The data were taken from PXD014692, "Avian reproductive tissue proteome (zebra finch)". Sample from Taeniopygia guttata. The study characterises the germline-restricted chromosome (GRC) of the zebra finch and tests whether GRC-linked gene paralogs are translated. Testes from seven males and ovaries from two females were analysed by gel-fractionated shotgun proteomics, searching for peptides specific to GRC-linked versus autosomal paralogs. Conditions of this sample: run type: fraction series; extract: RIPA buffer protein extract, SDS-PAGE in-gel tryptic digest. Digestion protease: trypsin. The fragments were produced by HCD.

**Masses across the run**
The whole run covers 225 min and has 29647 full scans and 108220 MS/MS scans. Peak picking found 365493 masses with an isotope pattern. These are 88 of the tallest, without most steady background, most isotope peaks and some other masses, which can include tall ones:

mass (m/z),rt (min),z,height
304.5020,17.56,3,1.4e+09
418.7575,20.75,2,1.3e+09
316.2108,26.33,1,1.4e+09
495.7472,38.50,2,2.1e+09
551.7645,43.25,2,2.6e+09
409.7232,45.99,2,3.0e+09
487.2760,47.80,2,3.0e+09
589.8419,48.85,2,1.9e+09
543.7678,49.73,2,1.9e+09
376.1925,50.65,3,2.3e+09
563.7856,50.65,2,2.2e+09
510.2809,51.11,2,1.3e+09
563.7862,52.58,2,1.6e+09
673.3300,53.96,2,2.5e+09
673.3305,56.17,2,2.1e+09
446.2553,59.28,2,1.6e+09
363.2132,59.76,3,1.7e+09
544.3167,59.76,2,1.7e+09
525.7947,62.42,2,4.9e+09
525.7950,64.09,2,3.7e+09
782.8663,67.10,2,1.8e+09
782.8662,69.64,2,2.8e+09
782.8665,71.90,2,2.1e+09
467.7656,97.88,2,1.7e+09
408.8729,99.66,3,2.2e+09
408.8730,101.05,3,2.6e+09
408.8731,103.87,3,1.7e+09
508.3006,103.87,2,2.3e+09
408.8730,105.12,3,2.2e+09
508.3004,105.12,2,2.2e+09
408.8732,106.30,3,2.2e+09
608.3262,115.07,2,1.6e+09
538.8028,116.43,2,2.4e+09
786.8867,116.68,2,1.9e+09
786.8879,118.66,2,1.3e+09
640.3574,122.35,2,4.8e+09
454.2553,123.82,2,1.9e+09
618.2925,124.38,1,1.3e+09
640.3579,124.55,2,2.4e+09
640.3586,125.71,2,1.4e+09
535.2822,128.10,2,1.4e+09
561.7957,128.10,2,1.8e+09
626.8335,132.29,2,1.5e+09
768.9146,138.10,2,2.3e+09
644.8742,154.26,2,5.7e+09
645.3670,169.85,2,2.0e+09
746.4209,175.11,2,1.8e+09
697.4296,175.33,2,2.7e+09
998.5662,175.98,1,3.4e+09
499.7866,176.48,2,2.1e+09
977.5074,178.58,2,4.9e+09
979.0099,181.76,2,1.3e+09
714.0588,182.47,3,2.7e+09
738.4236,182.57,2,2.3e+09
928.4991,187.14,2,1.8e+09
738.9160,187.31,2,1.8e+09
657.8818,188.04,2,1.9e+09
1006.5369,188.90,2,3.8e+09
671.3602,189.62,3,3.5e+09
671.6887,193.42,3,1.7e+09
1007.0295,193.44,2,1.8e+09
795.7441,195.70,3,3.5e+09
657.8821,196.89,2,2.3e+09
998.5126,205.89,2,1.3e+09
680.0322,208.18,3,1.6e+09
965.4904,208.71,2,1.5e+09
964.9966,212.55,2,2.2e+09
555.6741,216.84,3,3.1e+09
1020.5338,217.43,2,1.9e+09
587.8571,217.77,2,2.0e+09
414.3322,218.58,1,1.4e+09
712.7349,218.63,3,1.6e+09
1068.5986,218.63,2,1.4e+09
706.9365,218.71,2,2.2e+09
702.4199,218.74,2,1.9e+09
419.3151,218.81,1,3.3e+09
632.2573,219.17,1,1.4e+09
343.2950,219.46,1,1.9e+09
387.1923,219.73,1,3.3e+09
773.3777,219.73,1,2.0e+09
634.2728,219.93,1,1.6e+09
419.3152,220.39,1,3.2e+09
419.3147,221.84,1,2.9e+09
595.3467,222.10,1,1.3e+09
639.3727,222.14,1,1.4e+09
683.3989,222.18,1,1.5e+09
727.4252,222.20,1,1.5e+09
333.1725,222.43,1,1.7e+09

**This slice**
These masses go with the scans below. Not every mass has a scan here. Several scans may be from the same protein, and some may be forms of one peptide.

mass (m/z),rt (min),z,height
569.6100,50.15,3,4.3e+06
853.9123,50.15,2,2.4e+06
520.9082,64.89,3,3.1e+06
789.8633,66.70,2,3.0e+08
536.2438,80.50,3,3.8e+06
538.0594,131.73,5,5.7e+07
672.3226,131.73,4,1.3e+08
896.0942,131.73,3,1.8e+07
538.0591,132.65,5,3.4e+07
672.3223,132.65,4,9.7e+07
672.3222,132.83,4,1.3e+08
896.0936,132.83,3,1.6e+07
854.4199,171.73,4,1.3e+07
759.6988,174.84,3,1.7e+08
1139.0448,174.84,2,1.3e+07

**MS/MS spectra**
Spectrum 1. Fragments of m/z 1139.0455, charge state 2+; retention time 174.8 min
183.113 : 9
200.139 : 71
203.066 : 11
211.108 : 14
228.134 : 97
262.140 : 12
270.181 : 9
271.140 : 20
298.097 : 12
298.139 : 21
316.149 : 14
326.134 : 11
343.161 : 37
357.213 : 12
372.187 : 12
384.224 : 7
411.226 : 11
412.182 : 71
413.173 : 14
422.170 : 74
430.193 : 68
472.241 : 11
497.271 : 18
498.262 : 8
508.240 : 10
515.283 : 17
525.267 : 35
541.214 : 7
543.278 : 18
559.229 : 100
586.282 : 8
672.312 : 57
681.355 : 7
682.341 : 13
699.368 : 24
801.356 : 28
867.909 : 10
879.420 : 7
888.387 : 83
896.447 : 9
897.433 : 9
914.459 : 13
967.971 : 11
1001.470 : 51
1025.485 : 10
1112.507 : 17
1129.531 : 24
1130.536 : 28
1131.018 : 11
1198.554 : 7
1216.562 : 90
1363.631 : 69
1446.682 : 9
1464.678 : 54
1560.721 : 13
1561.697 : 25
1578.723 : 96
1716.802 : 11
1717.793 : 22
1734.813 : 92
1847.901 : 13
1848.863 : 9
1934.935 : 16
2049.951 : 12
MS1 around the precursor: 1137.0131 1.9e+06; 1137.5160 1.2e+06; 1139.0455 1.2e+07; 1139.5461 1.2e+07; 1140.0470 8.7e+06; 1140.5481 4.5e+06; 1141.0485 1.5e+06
Assigned peaks: y2 +DK at 262.14, y3 +C(cam) at 422.17, y4 +H at 559.23, y5 +L at 672.31, y6 +E at 801.36, y7 +S at 888.39, y8 +L at 1001.47, y9 +Q at 1129.53, y10 +S at 1216.56, y11 +F at 1363.63, y12 +T at 1464.68, y13 +N at 1578.72, y14 +K(fo) at 1734.81, y14++ at 867.91, y15 +I at 1847.90, y16 +S at 1934.94, y16++ at 967.97, y17 +D at 2049.95, y17++ at 1025.49, b2 +NL at 228.13, b3 +D at 343.16, b4 +S at 430.19, b5 +I at 543.28, b6 +K(fo) at 699.37, b8 +NT at 914.46, y4-H2O at 541.21, y9-NH3 at 1112.51, y10-H2O at 1198.55, y13-H2O at 1560.72, y13-NH3 at 1561.70, y14-H2O at 1716.80, y14-NH3 at 1717.79, b2-NH3 at 211.11, b3-NH3 at 326.13, b4-H2O at 412.18, b5-H2O at 525.27, b6-H2O at 681.36, b6-NH3 at 682.34, b8-H2O at 896.45, b8-NH3 at 897.43, a2 at 200.14, a5 at 515.28, precursor-NH3++ at 1130.54, internal DS at 203.07, internal IK(fo) at 270.18, internal K(fo)N at 271.14, internal HC(cam) at 298.10, internal LDS-H2O at 298.14, internal LDS at 316.15, internal SIK(fo) at 357.21, internal K(fo)NT at 372.19, internal IK(fo)N at 384.22, internal DSIK(fo) at 472.24
Proposed sequence: NLDSIK(fo)NTFSQLSELHC(cam)DK
Confidence in the match: 90%
Could also be: none
Source protein: Hemoglobin subunit beta (B5G106) (or a close relative)

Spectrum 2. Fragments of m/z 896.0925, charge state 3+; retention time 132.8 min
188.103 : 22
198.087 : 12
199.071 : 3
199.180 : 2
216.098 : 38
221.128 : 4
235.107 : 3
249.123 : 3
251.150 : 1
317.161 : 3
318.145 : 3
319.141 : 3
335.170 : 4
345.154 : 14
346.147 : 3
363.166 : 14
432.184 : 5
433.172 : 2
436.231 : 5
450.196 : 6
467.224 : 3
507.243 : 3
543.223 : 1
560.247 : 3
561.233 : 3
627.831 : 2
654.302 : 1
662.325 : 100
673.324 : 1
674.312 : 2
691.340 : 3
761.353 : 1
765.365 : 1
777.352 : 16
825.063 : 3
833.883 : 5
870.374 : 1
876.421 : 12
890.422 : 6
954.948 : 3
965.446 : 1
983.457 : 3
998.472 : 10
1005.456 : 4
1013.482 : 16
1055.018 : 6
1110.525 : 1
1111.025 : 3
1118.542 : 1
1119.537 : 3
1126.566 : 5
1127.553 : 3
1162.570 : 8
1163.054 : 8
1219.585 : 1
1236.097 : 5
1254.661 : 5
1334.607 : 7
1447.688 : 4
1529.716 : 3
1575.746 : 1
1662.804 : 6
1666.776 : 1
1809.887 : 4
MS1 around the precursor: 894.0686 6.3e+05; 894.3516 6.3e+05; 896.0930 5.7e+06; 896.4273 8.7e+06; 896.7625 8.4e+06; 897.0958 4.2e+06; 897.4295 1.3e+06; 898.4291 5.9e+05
Assigned peaks: y3 +NFR at 436.23, y5 +PE at 662.33, y6 +D at 777.35, y7 +V at 876.42, y8 +H at 1013.48, y8++ at 507.24, y9 +L at 1126.57, y10 +K at 1254.66, y10++ at 627.83, y12 +C(cam)D at 1529.72, y12++ at 765.37, y13 +H at 1666.78, y13++ at 833.88, y14++ +L at 890.42, y15++ +E at 954.95, y16++ +S at 998.47, y17++ +L at 1055.02, y19++ +SQ at 1162.57, y20++ +F at 1236.10, b2 +NT at 216.10, b3 +F at 363.17, b4 +S at 450.20, b6 +QL at 691.34, y18-NH3++ at 1110.53, b2-H2O at 198.09, b2-NH3 at 199.07, b3-H2O at 345.15, b4-H2O at 432.18, b4-NH3 at 433.17, b5-H2O at 560.25, b5-NH3 at 561.23, b6-H2O at 673.32, b6-NH3 at 674.31, b7-NH3 at 761.35, a2 at 188.10, a3 at 335.17, internal TF-CO at 221.13, internal FS at 235.11, internal TF at 249.12, internal LH at 251.15, internal SELH at 467.22, y18-NH3++ iso1 at 1111.03
Proposed sequence: NTFSQLSELHC(cam)DKLHVDPENFR
Confidence in the match: 99%
Could also be: none
Source protein: Hemoglobin subunit beta (B5G106) (or a close relative)

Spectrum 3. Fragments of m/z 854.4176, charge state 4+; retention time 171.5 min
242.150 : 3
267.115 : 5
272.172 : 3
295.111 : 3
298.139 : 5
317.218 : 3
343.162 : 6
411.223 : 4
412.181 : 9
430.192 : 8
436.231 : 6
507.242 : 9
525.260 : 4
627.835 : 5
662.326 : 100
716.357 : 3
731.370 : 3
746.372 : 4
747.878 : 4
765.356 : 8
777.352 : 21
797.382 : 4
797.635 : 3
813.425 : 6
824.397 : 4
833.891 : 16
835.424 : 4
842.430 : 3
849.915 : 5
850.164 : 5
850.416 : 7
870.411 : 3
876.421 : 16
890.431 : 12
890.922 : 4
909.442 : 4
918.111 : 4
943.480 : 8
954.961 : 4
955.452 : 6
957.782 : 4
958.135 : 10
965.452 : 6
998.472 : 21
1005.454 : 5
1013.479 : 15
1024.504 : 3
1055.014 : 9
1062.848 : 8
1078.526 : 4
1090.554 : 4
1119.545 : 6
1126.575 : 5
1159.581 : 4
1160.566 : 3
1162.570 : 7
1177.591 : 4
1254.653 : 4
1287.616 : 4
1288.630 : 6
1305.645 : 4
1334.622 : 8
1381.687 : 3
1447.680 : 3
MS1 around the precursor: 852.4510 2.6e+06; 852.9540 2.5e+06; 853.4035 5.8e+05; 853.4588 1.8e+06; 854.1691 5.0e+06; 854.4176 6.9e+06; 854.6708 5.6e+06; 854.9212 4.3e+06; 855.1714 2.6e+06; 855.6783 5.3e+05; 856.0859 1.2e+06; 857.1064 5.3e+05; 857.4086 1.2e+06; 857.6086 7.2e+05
Compared with scan 2, this peptide measures about 728.39 Da heavier. Shared peaks include that scan's y10++, y12++, y13++, y14++, y15++, y16++, y17++ and y19++.
Assigned peaks: y3 +NFR at 436.23, y5 +PE at 662.33, y6 +D at 777.35, y7 +V at 876.42, y8 +H at 1013.48, y8++ at 507.24, y9 +L at 1126.58, y10 +K at 1254.65, y10++ at 627.84, y12++ +C(cam)D at 765.36, y13++ +H at 833.89, y14++ +L at 890.43, y15++ +E at 954.96, y16++ +S at 998.47, y17++ +L at 1055.01, y18+++ +Q at 746.37, y19++ +S at 1162.57, y20+++ +F at 824.40, y23+++ +K(cm)NT at 958.14, y26++++ +DSI at 797.64, b3 +NLD at 343.16, b4 +S at 430.19, b16++ at 943.48, y22-H2O++ at 1334.62, b4-H2O at 412.18, b5-H2O at 525.26, b10-H2O at 1160.57, b11-H2O at 1288.63, precursor-H2O++++ at 849.92, precursor-NH3++++ at 850.16, internal QL at 242.15, precursor-NH3++++ iso1 at 850.42
Proposed sequence: NLDSIK(cm)NTFSQLSELHC(cam)DKLHVDPENFR
Confidence in the match: 70%
Could also be: none
Source protein: Hemoglobin subunit beta (B5G106) (or a close relative), if the peptide is right

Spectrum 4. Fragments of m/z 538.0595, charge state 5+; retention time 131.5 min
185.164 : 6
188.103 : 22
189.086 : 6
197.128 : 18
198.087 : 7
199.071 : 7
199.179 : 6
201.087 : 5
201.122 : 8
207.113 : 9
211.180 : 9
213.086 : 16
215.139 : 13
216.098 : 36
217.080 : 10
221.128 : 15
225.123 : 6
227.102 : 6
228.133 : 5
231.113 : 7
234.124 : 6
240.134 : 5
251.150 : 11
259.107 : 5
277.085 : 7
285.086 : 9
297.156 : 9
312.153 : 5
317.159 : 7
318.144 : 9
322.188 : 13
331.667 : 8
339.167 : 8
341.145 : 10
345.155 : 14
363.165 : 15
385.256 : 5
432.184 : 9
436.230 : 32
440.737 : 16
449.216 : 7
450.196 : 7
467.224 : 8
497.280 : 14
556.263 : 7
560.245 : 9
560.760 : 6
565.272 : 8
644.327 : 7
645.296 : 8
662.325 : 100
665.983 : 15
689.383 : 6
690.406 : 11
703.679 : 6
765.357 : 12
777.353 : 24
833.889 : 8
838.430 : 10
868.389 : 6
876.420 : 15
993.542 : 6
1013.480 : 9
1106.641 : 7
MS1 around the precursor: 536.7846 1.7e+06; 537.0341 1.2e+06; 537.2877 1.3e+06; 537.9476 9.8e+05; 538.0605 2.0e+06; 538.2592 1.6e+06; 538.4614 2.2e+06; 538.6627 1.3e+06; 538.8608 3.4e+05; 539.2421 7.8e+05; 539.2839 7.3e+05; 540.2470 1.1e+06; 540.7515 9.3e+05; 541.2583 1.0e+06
Same neutral mass as scan 2, in a different charge state. Shared peaks include scan 2's b4, y3, y5, y6, y7, y8, y12++ and y13++.
Assigned peaks: y2 +FR at 322.19, y3 +N at 436.23, y4 +E at 565.27, y5 +P at 662.33, y5++ at 331.67, y6 +D at 777.35, y7 +V at 876.42, y8 +H at 1013.48, y12++ at 765.36, y13++ +H at 833.89, y13+++ at 556.26, y16+++ +SEL at 665.98, y17+++ +L at 703.68, b2 +NT at 216.10, b3 +F at 363.17, b4 +S at 450.20, y5-NH3 at 645.30, b2-H2O at 198.09, b2-NH3 at 199.07, b3-H2O at 345.16, b4-H2O at 432.18, b5-H2O at 560.25, a2 at 188.10, internal SE-CO at 189.09, internal LS at 201.12, internal DP at 213.09, internal SE at 217.08, internal PE at 227.10, internal LH at 251.15, internal VDP at 312.15, internal PEN at 341.15, internal HVDP at 449.22, internal SELH at 467.22
Proposed sequence: NTFSQLSELHC(cam)DKLHVDPENFR
Confidence in the match: 99%
Could also be: none
Source protein: Hemoglobin subunit beta (B5G106) (or a close relative)

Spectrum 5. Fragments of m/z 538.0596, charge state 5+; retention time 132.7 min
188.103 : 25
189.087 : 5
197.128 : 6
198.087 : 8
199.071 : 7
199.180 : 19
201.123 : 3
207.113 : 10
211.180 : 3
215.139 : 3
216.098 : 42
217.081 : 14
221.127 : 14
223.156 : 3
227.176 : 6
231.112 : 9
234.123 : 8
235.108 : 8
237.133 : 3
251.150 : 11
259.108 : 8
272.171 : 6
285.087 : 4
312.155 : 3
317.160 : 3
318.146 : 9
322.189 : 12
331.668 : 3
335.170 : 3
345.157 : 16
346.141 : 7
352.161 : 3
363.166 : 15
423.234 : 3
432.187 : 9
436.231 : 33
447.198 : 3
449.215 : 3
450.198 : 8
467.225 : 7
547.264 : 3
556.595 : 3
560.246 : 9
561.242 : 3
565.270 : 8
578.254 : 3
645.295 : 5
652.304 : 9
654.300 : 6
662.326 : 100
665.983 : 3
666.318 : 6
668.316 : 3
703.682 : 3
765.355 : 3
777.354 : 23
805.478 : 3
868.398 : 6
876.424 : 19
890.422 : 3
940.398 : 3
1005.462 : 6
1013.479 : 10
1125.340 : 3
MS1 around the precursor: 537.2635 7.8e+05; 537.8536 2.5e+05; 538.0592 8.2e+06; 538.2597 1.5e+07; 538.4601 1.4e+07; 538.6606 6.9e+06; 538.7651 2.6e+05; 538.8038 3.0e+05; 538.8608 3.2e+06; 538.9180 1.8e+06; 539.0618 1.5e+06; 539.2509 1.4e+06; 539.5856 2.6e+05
Same precursor as scan 4. Shared peaks include scan 4's y5, y5++, y6, y7, y8, y12++, y16+++ and y17+++.
Assigned peaks: y2 +FR at 322.19, y3 +N at 436.23, y4 +E at 565.27, y5 +P at 662.33, y5++ at 331.67, y6 +D at 777.35, y7 +V at 876.42, y8 +H at 1013.48, y12++ at 765.36, y14++ +LH at 890.42, y16+++ +SE at 665.98, y17+++ +L at 703.68, b2 +NT at 216.10, b3 +F at 363.17, b4 +S at 450.20, b5 +Q at 578.25, y4-H2O at 547.26, y5-NH3 at 645.30, b2-H2O at 198.09, b2-NH3 at 199.07, b3-H2O at 345.16, b3-NH3 at 346.14, b4-H2O at 432.19, b5-H2O at 560.25, a2 at 188.10, a3 at 335.17, internal SE-CO at 189.09, internal LS at 201.12, internal FS-CO at 207.11, internal SE at 217.08, internal LH-CO at 223.16, internal FS at 235.11, internal HV at 237.13, internal LH at 251.15, internal VDP at 312.16, internal HVD at 352.16, internal HVDP at 449.22, internal SELH at 467.23, y16+++ iso1 at 666.32
Proposed sequence: NTFSQLSELHC(cam)DKLHVDPENFR
Confidence in the match: 99%
Could also be: none
Source protein: Hemoglobin subunit beta (B5G106) (or a close relative)

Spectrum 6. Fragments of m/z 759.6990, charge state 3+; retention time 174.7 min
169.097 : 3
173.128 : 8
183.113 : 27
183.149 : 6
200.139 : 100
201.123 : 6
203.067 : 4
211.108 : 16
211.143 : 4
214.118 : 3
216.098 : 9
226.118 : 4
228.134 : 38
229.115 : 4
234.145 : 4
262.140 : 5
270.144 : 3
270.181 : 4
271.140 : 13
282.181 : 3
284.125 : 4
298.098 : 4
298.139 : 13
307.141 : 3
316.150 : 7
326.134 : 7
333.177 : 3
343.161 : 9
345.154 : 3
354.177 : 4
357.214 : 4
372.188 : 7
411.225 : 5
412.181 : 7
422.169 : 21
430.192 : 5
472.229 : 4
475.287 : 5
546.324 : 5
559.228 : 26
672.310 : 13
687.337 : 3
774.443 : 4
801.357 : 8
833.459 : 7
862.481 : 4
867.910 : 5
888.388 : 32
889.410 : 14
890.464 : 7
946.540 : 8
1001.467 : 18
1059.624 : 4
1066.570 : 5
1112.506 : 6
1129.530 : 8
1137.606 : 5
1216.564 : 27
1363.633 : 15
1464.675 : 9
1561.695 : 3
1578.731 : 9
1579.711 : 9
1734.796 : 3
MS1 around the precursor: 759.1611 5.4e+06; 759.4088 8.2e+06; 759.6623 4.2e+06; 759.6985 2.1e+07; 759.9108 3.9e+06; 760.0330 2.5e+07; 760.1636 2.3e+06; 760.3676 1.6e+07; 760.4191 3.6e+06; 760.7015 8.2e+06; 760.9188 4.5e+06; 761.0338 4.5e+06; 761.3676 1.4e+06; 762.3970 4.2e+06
The same neutral mass as scan 1, in a different charge state and at about the same time. Recurring here: scan 1's y8, y9, y10, y11, y12, y13, y14 and y14++.
Assigned peaks: y2 +DK at 262.14, y3 +C(cam) at 422.17, y4 +H at 559.23, y5 +L at 672.31, y6 +E at 801.36, y7 +S at 888.39, y8 +L at 1001.47, y9 +Q at 1129.53, y10 +S at 1216.56, y11 +F at 1363.63, y12 +T at 1464.68, y13 +N at 1578.73, y14 +K(fo) at 1734.80, y14++ at 867.91, b2 +NL at 228.13, b3 +D at 343.16, b4 +S at 430.19, y9-NH3 at 1112.51, y13-NH3 at 1561.70, b2-NH3 at 211.11, b3-NH3 at 326.13, b4-H2O at 412.18, a2 at 200.14, internal SI-CO at 173.13, internal SI-H2O at 183.11, internal SI at 201.12, internal DS at 203.07, internal NT at 216.10, internal IK(fo) at 270.18, internal K(fo)N at 271.14, internal HC(cam) at 298.10, internal LDS-H2O at 298.14, internal LDS at 316.15, internal K(fo)NT-H2O at 354.18, internal SIK(fo) at 357.21, internal K(fo)NT at 372.19
Proposed sequence: NLDSIK(fo)NTFSQLSELHC(cam)DK
Confidence in the match: 90%
Could also be: none
Source protein: Hemoglobin subunit beta (B5G106) (or a close relative)

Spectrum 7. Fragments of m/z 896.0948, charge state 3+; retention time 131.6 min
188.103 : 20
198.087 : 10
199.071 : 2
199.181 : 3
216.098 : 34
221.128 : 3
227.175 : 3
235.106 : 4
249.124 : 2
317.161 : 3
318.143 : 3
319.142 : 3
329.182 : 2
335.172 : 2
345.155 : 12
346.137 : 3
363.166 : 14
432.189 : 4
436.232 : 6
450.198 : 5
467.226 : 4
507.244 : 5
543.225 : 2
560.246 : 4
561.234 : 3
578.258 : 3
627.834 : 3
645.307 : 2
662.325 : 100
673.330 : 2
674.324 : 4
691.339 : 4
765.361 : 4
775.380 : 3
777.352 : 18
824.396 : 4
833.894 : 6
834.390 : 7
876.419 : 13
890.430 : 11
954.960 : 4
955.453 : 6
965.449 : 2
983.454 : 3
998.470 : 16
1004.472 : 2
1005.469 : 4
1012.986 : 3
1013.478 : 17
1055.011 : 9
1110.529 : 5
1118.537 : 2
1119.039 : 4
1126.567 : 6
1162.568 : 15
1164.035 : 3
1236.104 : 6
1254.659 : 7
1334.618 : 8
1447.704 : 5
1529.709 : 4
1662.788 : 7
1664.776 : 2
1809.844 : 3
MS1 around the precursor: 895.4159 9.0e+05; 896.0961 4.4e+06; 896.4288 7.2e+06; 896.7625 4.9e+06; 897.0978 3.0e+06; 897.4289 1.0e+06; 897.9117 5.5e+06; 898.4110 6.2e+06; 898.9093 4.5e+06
Same neutral mass as scan 5, at another charge. Shared peaks include scan 5's b5, y3, y5, y6, y7, y8, y12++ and y14++.
Assigned peaks: y3 +NFR at 436.23, y5 +PE at 662.33, y6 +D at 777.35, y7 +V at 876.42, y8 +H at 1013.48, y8++ at 507.24, y9 +L at 1126.57, y10 +K at 1254.66, y10++ at 627.83, y12 +C(cam)D at 1529.71, y12++ at 765.36, y13++ +H at 833.89, y14++ +L at 890.43, y15++ +E at 954.96, y16++ +S at 998.47, y17++ +L at 1055.01, y18++ +Q at 1119.04, y19++ +S at 1162.57, y19+++ at 775.38, y20++ +F at 1236.10, y20+++ at 824.40, b2 +NT at 216.10, b3 +F at 363.17, b4 +S at 450.20, b5 +Q at 578.26, b6 +L at 691.34, b16++ at 955.45, b17++ +D at 1012.99, y5-NH3 at 645.31, y18-NH3++ at 1110.53, b2-H2O at 198.09, b2-NH3 at 199.07, b3-H2O at 345.16, b3-NH3 at 346.14, b4-H2O at 432.19, b5-H2O at 560.25, b5-NH3 at 561.23, b6-H2O at 673.33, b17-NH3++ at 1004.47, a2 at 188.10, a3 at 335.17, internal TF-CO at 221.13, internal FS at 235.11, internal TF at 249.12, internal SQL at 329.18, internal SELH at 467.23, y13++ iso1 at 834.39
Proposed sequence: NTFSQLSELHC(cam)DKLHVDPENFR
Confidence in the match: 99%
Could also be: none
Source protein: Hemoglobin subunit beta (B5G106) (or a close relative)

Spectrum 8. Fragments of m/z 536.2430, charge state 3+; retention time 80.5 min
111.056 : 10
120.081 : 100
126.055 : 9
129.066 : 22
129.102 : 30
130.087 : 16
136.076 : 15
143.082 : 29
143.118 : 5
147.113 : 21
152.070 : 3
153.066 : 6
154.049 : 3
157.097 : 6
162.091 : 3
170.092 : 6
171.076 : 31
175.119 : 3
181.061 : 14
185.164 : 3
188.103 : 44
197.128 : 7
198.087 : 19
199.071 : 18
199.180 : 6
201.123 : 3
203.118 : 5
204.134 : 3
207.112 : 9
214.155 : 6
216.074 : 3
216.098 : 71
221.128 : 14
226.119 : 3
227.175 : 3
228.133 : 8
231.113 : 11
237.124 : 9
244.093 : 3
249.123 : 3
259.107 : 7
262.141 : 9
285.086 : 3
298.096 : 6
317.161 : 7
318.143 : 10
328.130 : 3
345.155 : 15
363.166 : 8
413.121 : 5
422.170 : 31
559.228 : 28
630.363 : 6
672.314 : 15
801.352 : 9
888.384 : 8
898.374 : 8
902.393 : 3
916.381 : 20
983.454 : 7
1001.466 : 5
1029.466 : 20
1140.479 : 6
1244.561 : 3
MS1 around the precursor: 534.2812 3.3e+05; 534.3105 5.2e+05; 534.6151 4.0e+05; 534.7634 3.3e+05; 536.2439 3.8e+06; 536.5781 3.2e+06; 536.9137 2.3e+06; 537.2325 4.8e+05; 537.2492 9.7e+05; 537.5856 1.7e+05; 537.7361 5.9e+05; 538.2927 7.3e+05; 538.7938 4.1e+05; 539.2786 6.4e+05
Relative to scan 6, this peptide measures about 670.37 Da lighter. The peaks in common include that scan's y2, y3, y4, y5 and y6.
Assigned peaks: y1 +K at 147.11, y2 +D at 262.14, y3 +C(cam) at 422.17, y4 +H at 559.23, y5 +L at 672.31, y6 +E at 801.35, y7 +S(fo) at 916.38, y8 +L at 1029.47, y10 +SQ at 1244.56, b2 +NT at 216.10, b3 +F at 363.17, y1-H2O at 129.10, y1-NH3 at 130.09, y7-H2O at 898.37, b2-H2O at 198.09, b2-NH3 at 199.07, b3-H2O at 345.16, a2 at 188.10, internal TF-CO at 221.13, internal TF-H2O at 231.11, internal TF at 249.12, internal HC(cam) at 298.10, internal HC(cam)D at 413.12, imm(F) at 120.08
Proposed sequence: NTFSQLS(fo)ELHC(cam)DK
Confidence in the match: 90%
Could also be: none
Source protein: Hemoglobin subunit beta (B5G106) (or a close relative)

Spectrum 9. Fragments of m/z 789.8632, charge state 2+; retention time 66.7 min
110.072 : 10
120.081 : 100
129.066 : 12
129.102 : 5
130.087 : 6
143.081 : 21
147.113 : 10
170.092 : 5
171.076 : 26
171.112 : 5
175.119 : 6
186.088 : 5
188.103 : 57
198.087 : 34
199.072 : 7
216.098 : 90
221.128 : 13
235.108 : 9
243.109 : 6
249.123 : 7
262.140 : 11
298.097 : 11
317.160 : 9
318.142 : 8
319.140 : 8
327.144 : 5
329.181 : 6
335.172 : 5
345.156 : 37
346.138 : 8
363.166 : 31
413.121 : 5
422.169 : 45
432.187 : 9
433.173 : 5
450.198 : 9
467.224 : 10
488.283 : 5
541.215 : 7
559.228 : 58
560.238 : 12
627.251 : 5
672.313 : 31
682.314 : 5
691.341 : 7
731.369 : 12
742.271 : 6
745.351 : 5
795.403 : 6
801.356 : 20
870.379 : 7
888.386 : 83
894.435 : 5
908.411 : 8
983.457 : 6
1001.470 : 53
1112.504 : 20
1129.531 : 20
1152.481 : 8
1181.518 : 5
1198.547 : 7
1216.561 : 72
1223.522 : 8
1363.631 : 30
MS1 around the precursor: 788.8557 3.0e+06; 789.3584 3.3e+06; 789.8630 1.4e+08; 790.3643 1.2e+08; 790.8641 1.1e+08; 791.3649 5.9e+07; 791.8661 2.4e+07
Compared with scan 8, the neutral mass is about 28.00 Da lighter. The peaks in common include scan 8's b2, b3, y1, y2, y3, y4, y5 and y6. Shifted by that mass: scan 8's y7 to 888.39, y8 to 1001.47, y10 to 1216.56.
Assigned peaks: y1 +K at 147.11, y2 +D at 262.14, y3 +C(cam) at 422.17, y4 +H at 559.23, y5 +L at 672.31, y6 +E at 801.36, y7 +S at 888.39, y8 +L at 1001.47, y9 +Q at 1129.53, y10 +S at 1216.56, y11 +F at 1363.63, y11++ at 682.31, b2 +NT at 216.10, b3 +F at 363.17, b4 +S at 450.20, b6 +QL at 691.34, y1-H2O at 129.10, y1-NH3 at 130.09, y4-H2O at 541.22, y7-H2O at 870.38, y8-H2O at 983.46, y9-NH3 at 1112.50, y10-H2O at 1198.55, b2-H2O at 198.09, b2-NH3 at 199.07, b3-H2O at 345.16, b3-NH3 at 346.14, b4-H2O at 432.19, b4-NH3 at 433.17, a2 at 188.10, a3 at 335.17, internal TF-CO at 221.13, internal FS at 235.11, internal TF at 249.12, internal HC(cam) at 298.10, internal SQL at 329.18, internal HC(cam)D at 413.12, internal SELH at 467.22, imm(H) at 110.07, imm(F) at 120.08
Proposed sequence: NTFSQLSELHC(cam)DK
Confidence in the match: 99%
Could also be: none
Source protein: Hemoglobin subunit beta (B5G106) (or a close relative)

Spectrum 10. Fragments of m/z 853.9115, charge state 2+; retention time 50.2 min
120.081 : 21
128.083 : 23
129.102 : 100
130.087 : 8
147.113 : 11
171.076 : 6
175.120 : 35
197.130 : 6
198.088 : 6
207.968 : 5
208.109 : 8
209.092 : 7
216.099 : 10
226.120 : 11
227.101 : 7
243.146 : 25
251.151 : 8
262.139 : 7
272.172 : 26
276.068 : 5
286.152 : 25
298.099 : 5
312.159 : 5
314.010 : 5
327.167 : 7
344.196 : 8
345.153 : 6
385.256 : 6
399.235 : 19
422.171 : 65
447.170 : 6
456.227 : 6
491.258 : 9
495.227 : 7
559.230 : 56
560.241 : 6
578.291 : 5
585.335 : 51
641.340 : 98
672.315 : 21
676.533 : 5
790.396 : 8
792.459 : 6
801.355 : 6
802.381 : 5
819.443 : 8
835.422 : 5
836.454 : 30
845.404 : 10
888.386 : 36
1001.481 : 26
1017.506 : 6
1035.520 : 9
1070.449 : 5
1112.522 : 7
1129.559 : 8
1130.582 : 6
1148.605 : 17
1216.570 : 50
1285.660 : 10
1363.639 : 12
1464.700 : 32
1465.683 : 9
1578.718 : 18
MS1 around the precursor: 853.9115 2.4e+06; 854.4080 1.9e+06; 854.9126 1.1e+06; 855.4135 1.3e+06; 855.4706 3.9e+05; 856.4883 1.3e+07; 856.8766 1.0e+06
Against scan 9, the neutral mass is about 128.10 Da heavier. Shared peaks include that scan's y3, y4, y5, y6, y7, y8, y10 and y11. Shifted by that mass: scan 9's b2 to 344.20 (b3 here), b3 to 491.26 (b4 here), b4 to 578.29 (b5 here), b6 to 819.44 (b7 here).
Assigned peaks: y1 +K at 147.11, y2 +D at 262.14, y3 +C(cam) at 422.17, y4 +H at 559.23, y5 +L at 672.32, y6 +E at 801.36, y7 +S at 888.39, y8 +L at 1001.48, y10 +SQ at 1216.57, y11 +F at 1363.64, y12 +T at 1464.70, y13 +N at 1578.72, b2 +KN at 243.15, b3 +T at 344.20, b4 +F at 491.26, b5 +S at 578.29, b7 +QL at 819.44, b9 +SE at 1035.52, b10 +L at 1148.61, b11 +H at 1285.66, y1-H2O at 129.10, y1-NH3 at 130.09, y9-NH3 at 1112.52, b2-NH3 at 226.12, b3-NH3 at 327.17, b9-H2O at 1017.51, b10-H2O at 1130.58, precursor-NH3++ at 845.40, internal NT-H2O at 198.09, internal NT at 216.10, internal LH at 251.15, internal C(cam)D at 276.07, internal HC(cam) at 298.10, imm(F) at 120.08
Proposed sequence: KNTFSQLSELHC(cam)DK
Confidence in the match: 99%
Could also be: none
Source protein: Hemoglobin subunit beta (B5G106) (or a close relative)

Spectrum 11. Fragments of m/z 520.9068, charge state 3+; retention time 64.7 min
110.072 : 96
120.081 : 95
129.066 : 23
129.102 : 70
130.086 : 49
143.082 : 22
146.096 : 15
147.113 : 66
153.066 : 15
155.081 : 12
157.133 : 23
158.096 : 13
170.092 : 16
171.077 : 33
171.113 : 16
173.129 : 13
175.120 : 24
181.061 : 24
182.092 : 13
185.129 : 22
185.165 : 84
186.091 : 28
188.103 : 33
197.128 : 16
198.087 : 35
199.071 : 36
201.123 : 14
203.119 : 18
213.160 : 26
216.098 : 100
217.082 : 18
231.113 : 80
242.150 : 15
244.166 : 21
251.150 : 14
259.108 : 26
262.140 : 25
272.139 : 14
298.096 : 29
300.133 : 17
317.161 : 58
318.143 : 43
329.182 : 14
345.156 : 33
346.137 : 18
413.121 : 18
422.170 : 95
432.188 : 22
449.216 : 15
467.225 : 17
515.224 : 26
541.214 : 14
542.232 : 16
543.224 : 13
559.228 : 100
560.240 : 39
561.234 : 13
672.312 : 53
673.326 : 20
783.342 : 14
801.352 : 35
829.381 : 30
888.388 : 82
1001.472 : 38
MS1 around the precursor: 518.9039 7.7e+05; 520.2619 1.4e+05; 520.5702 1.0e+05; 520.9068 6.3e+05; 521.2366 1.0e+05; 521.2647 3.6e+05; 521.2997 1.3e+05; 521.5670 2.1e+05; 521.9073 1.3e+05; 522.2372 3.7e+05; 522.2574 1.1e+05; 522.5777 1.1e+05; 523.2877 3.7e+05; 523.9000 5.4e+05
Compared with scan 9, the neutral mass is about 18.01 Da lighter. Shared peaks include scan 9's y1, y2, y3, y4, y5, y6, y7 and y8. Moved by the same mass: scan 9's b4 to 432.19, b6 to 673.33.
Assigned peaks: y1 +K at 147.11, y2 +D at 262.14, y3 +C(cam) at 422.17, y4 +H at 559.23, y5 +L at 672.31, y6 +E at 801.35, y7 +S at 888.39, y8 +L at 1001.47, b2 +NT at 216.10, b4 +FS(-h2o) at 432.19, b5 +Q at 560.24, b6 +L at 673.33, y1-H2O at 129.10, y1-NH3 at 130.09, y4-H2O at 541.21, y6-H2O at 783.34, b2-H2O at 198.09, b2-NH3 at 199.07, b3-H2O at 345.16, b3-NH3 at 346.14, b5-H2O at 542.23, b5-NH3 at 543.22, a2 at 188.10, internal LS-CO at 173.13, internal LS at 201.12, internal SE at 217.08, internal QL at 242.15, internal LH at 251.15, internal HC(cam) at 298.10, internal TFS(-h2o)-H2O at 300.13, internal TFS(-h2o) at 318.14, internal QLS at 329.18, internal HC(cam)D at 413.12, internal SELH at 467.23, imm(H) at 110.07, imm(F) at 120.08
Proposed sequence: NTFS(-h2o)QLSELHC(cam)DK
Confidence in the match: 85%
Could also be: none
Source protein: Hemoglobin subunit beta (B5G106) (or a close relative)

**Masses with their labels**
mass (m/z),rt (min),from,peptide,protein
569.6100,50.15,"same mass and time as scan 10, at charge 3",KNTFSQLSELHC(cam)DK,Hemoglobin subunit beta (B5G106) (or a close relative)
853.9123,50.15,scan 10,KNTFSQLSELHC(cam)DK,Hemoglobin subunit beta (B5G106) (or a close relative)
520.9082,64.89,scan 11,NTFS(-h2o)QLSELHC(cam)DK,Hemoglobin subunit beta (B5G106) (or a close relative)
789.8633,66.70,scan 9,NTFSQLSELHC(cam)DK,Hemoglobin subunit beta (B5G106) (or a close relative)
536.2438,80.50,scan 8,NTFSQLS(fo)ELHC(cam)DK,Hemoglobin subunit beta (B5G106) (or a close relative)
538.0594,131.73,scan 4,NTFSQLSELHC(cam)DKLHVDPENFR,Hemoglobin subunit beta (B5G106) (or a close relative)
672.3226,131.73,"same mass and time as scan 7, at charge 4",NTFSQLSELHC(cam)DKLHVDPENFR,Hemoglobin subunit beta (B5G106) (or a close relative)
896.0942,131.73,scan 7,NTFSQLSELHC(cam)DKLHVDPENFR,Hemoglobin subunit beta (B5G106) (or a close relative)
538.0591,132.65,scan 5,NTFSQLSELHC(cam)DKLHVDPENFR,Hemoglobin subunit beta (B5G106) (or a close relative)
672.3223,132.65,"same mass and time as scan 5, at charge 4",NTFSQLSELHC(cam)DKLHVDPENFR,Hemoglobin subunit beta (B5G106) (or a close relative)
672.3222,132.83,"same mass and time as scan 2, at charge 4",NTFSQLSELHC(cam)DKLHVDPENFR,Hemoglobin subunit beta (B5G106) (or a close relative)
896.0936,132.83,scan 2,NTFSQLSELHC(cam)DKLHVDPENFR,Hemoglobin subunit beta (B5G106) (or a close relative)
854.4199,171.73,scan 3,NLDSIK(cm)NTFSQLSELHC(cam)DKLHVDPENFR (uncertain),"Hemoglobin subunit beta (B5G106) (or a close relative), if the peptide is right"
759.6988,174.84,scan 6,NLDSIK(fo)NTFSQLSELHC(cam)DK,Hemoglobin subunit beta (B5G106) (or a close relative)
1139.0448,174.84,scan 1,NLDSIK(fo)NTFSQLSELHC(cam)DK,Hemoglobin subunit beta (B5G106) (or a close relative)

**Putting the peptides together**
- Scans 1, 2, 4, 5, 6, 7, 8, 9, 10 and 11: 4 peptides of Hemoglobin subunit beta (B5G106). These scans cover residues 78-105 of its 147 residues. Scan 3 may belong here too.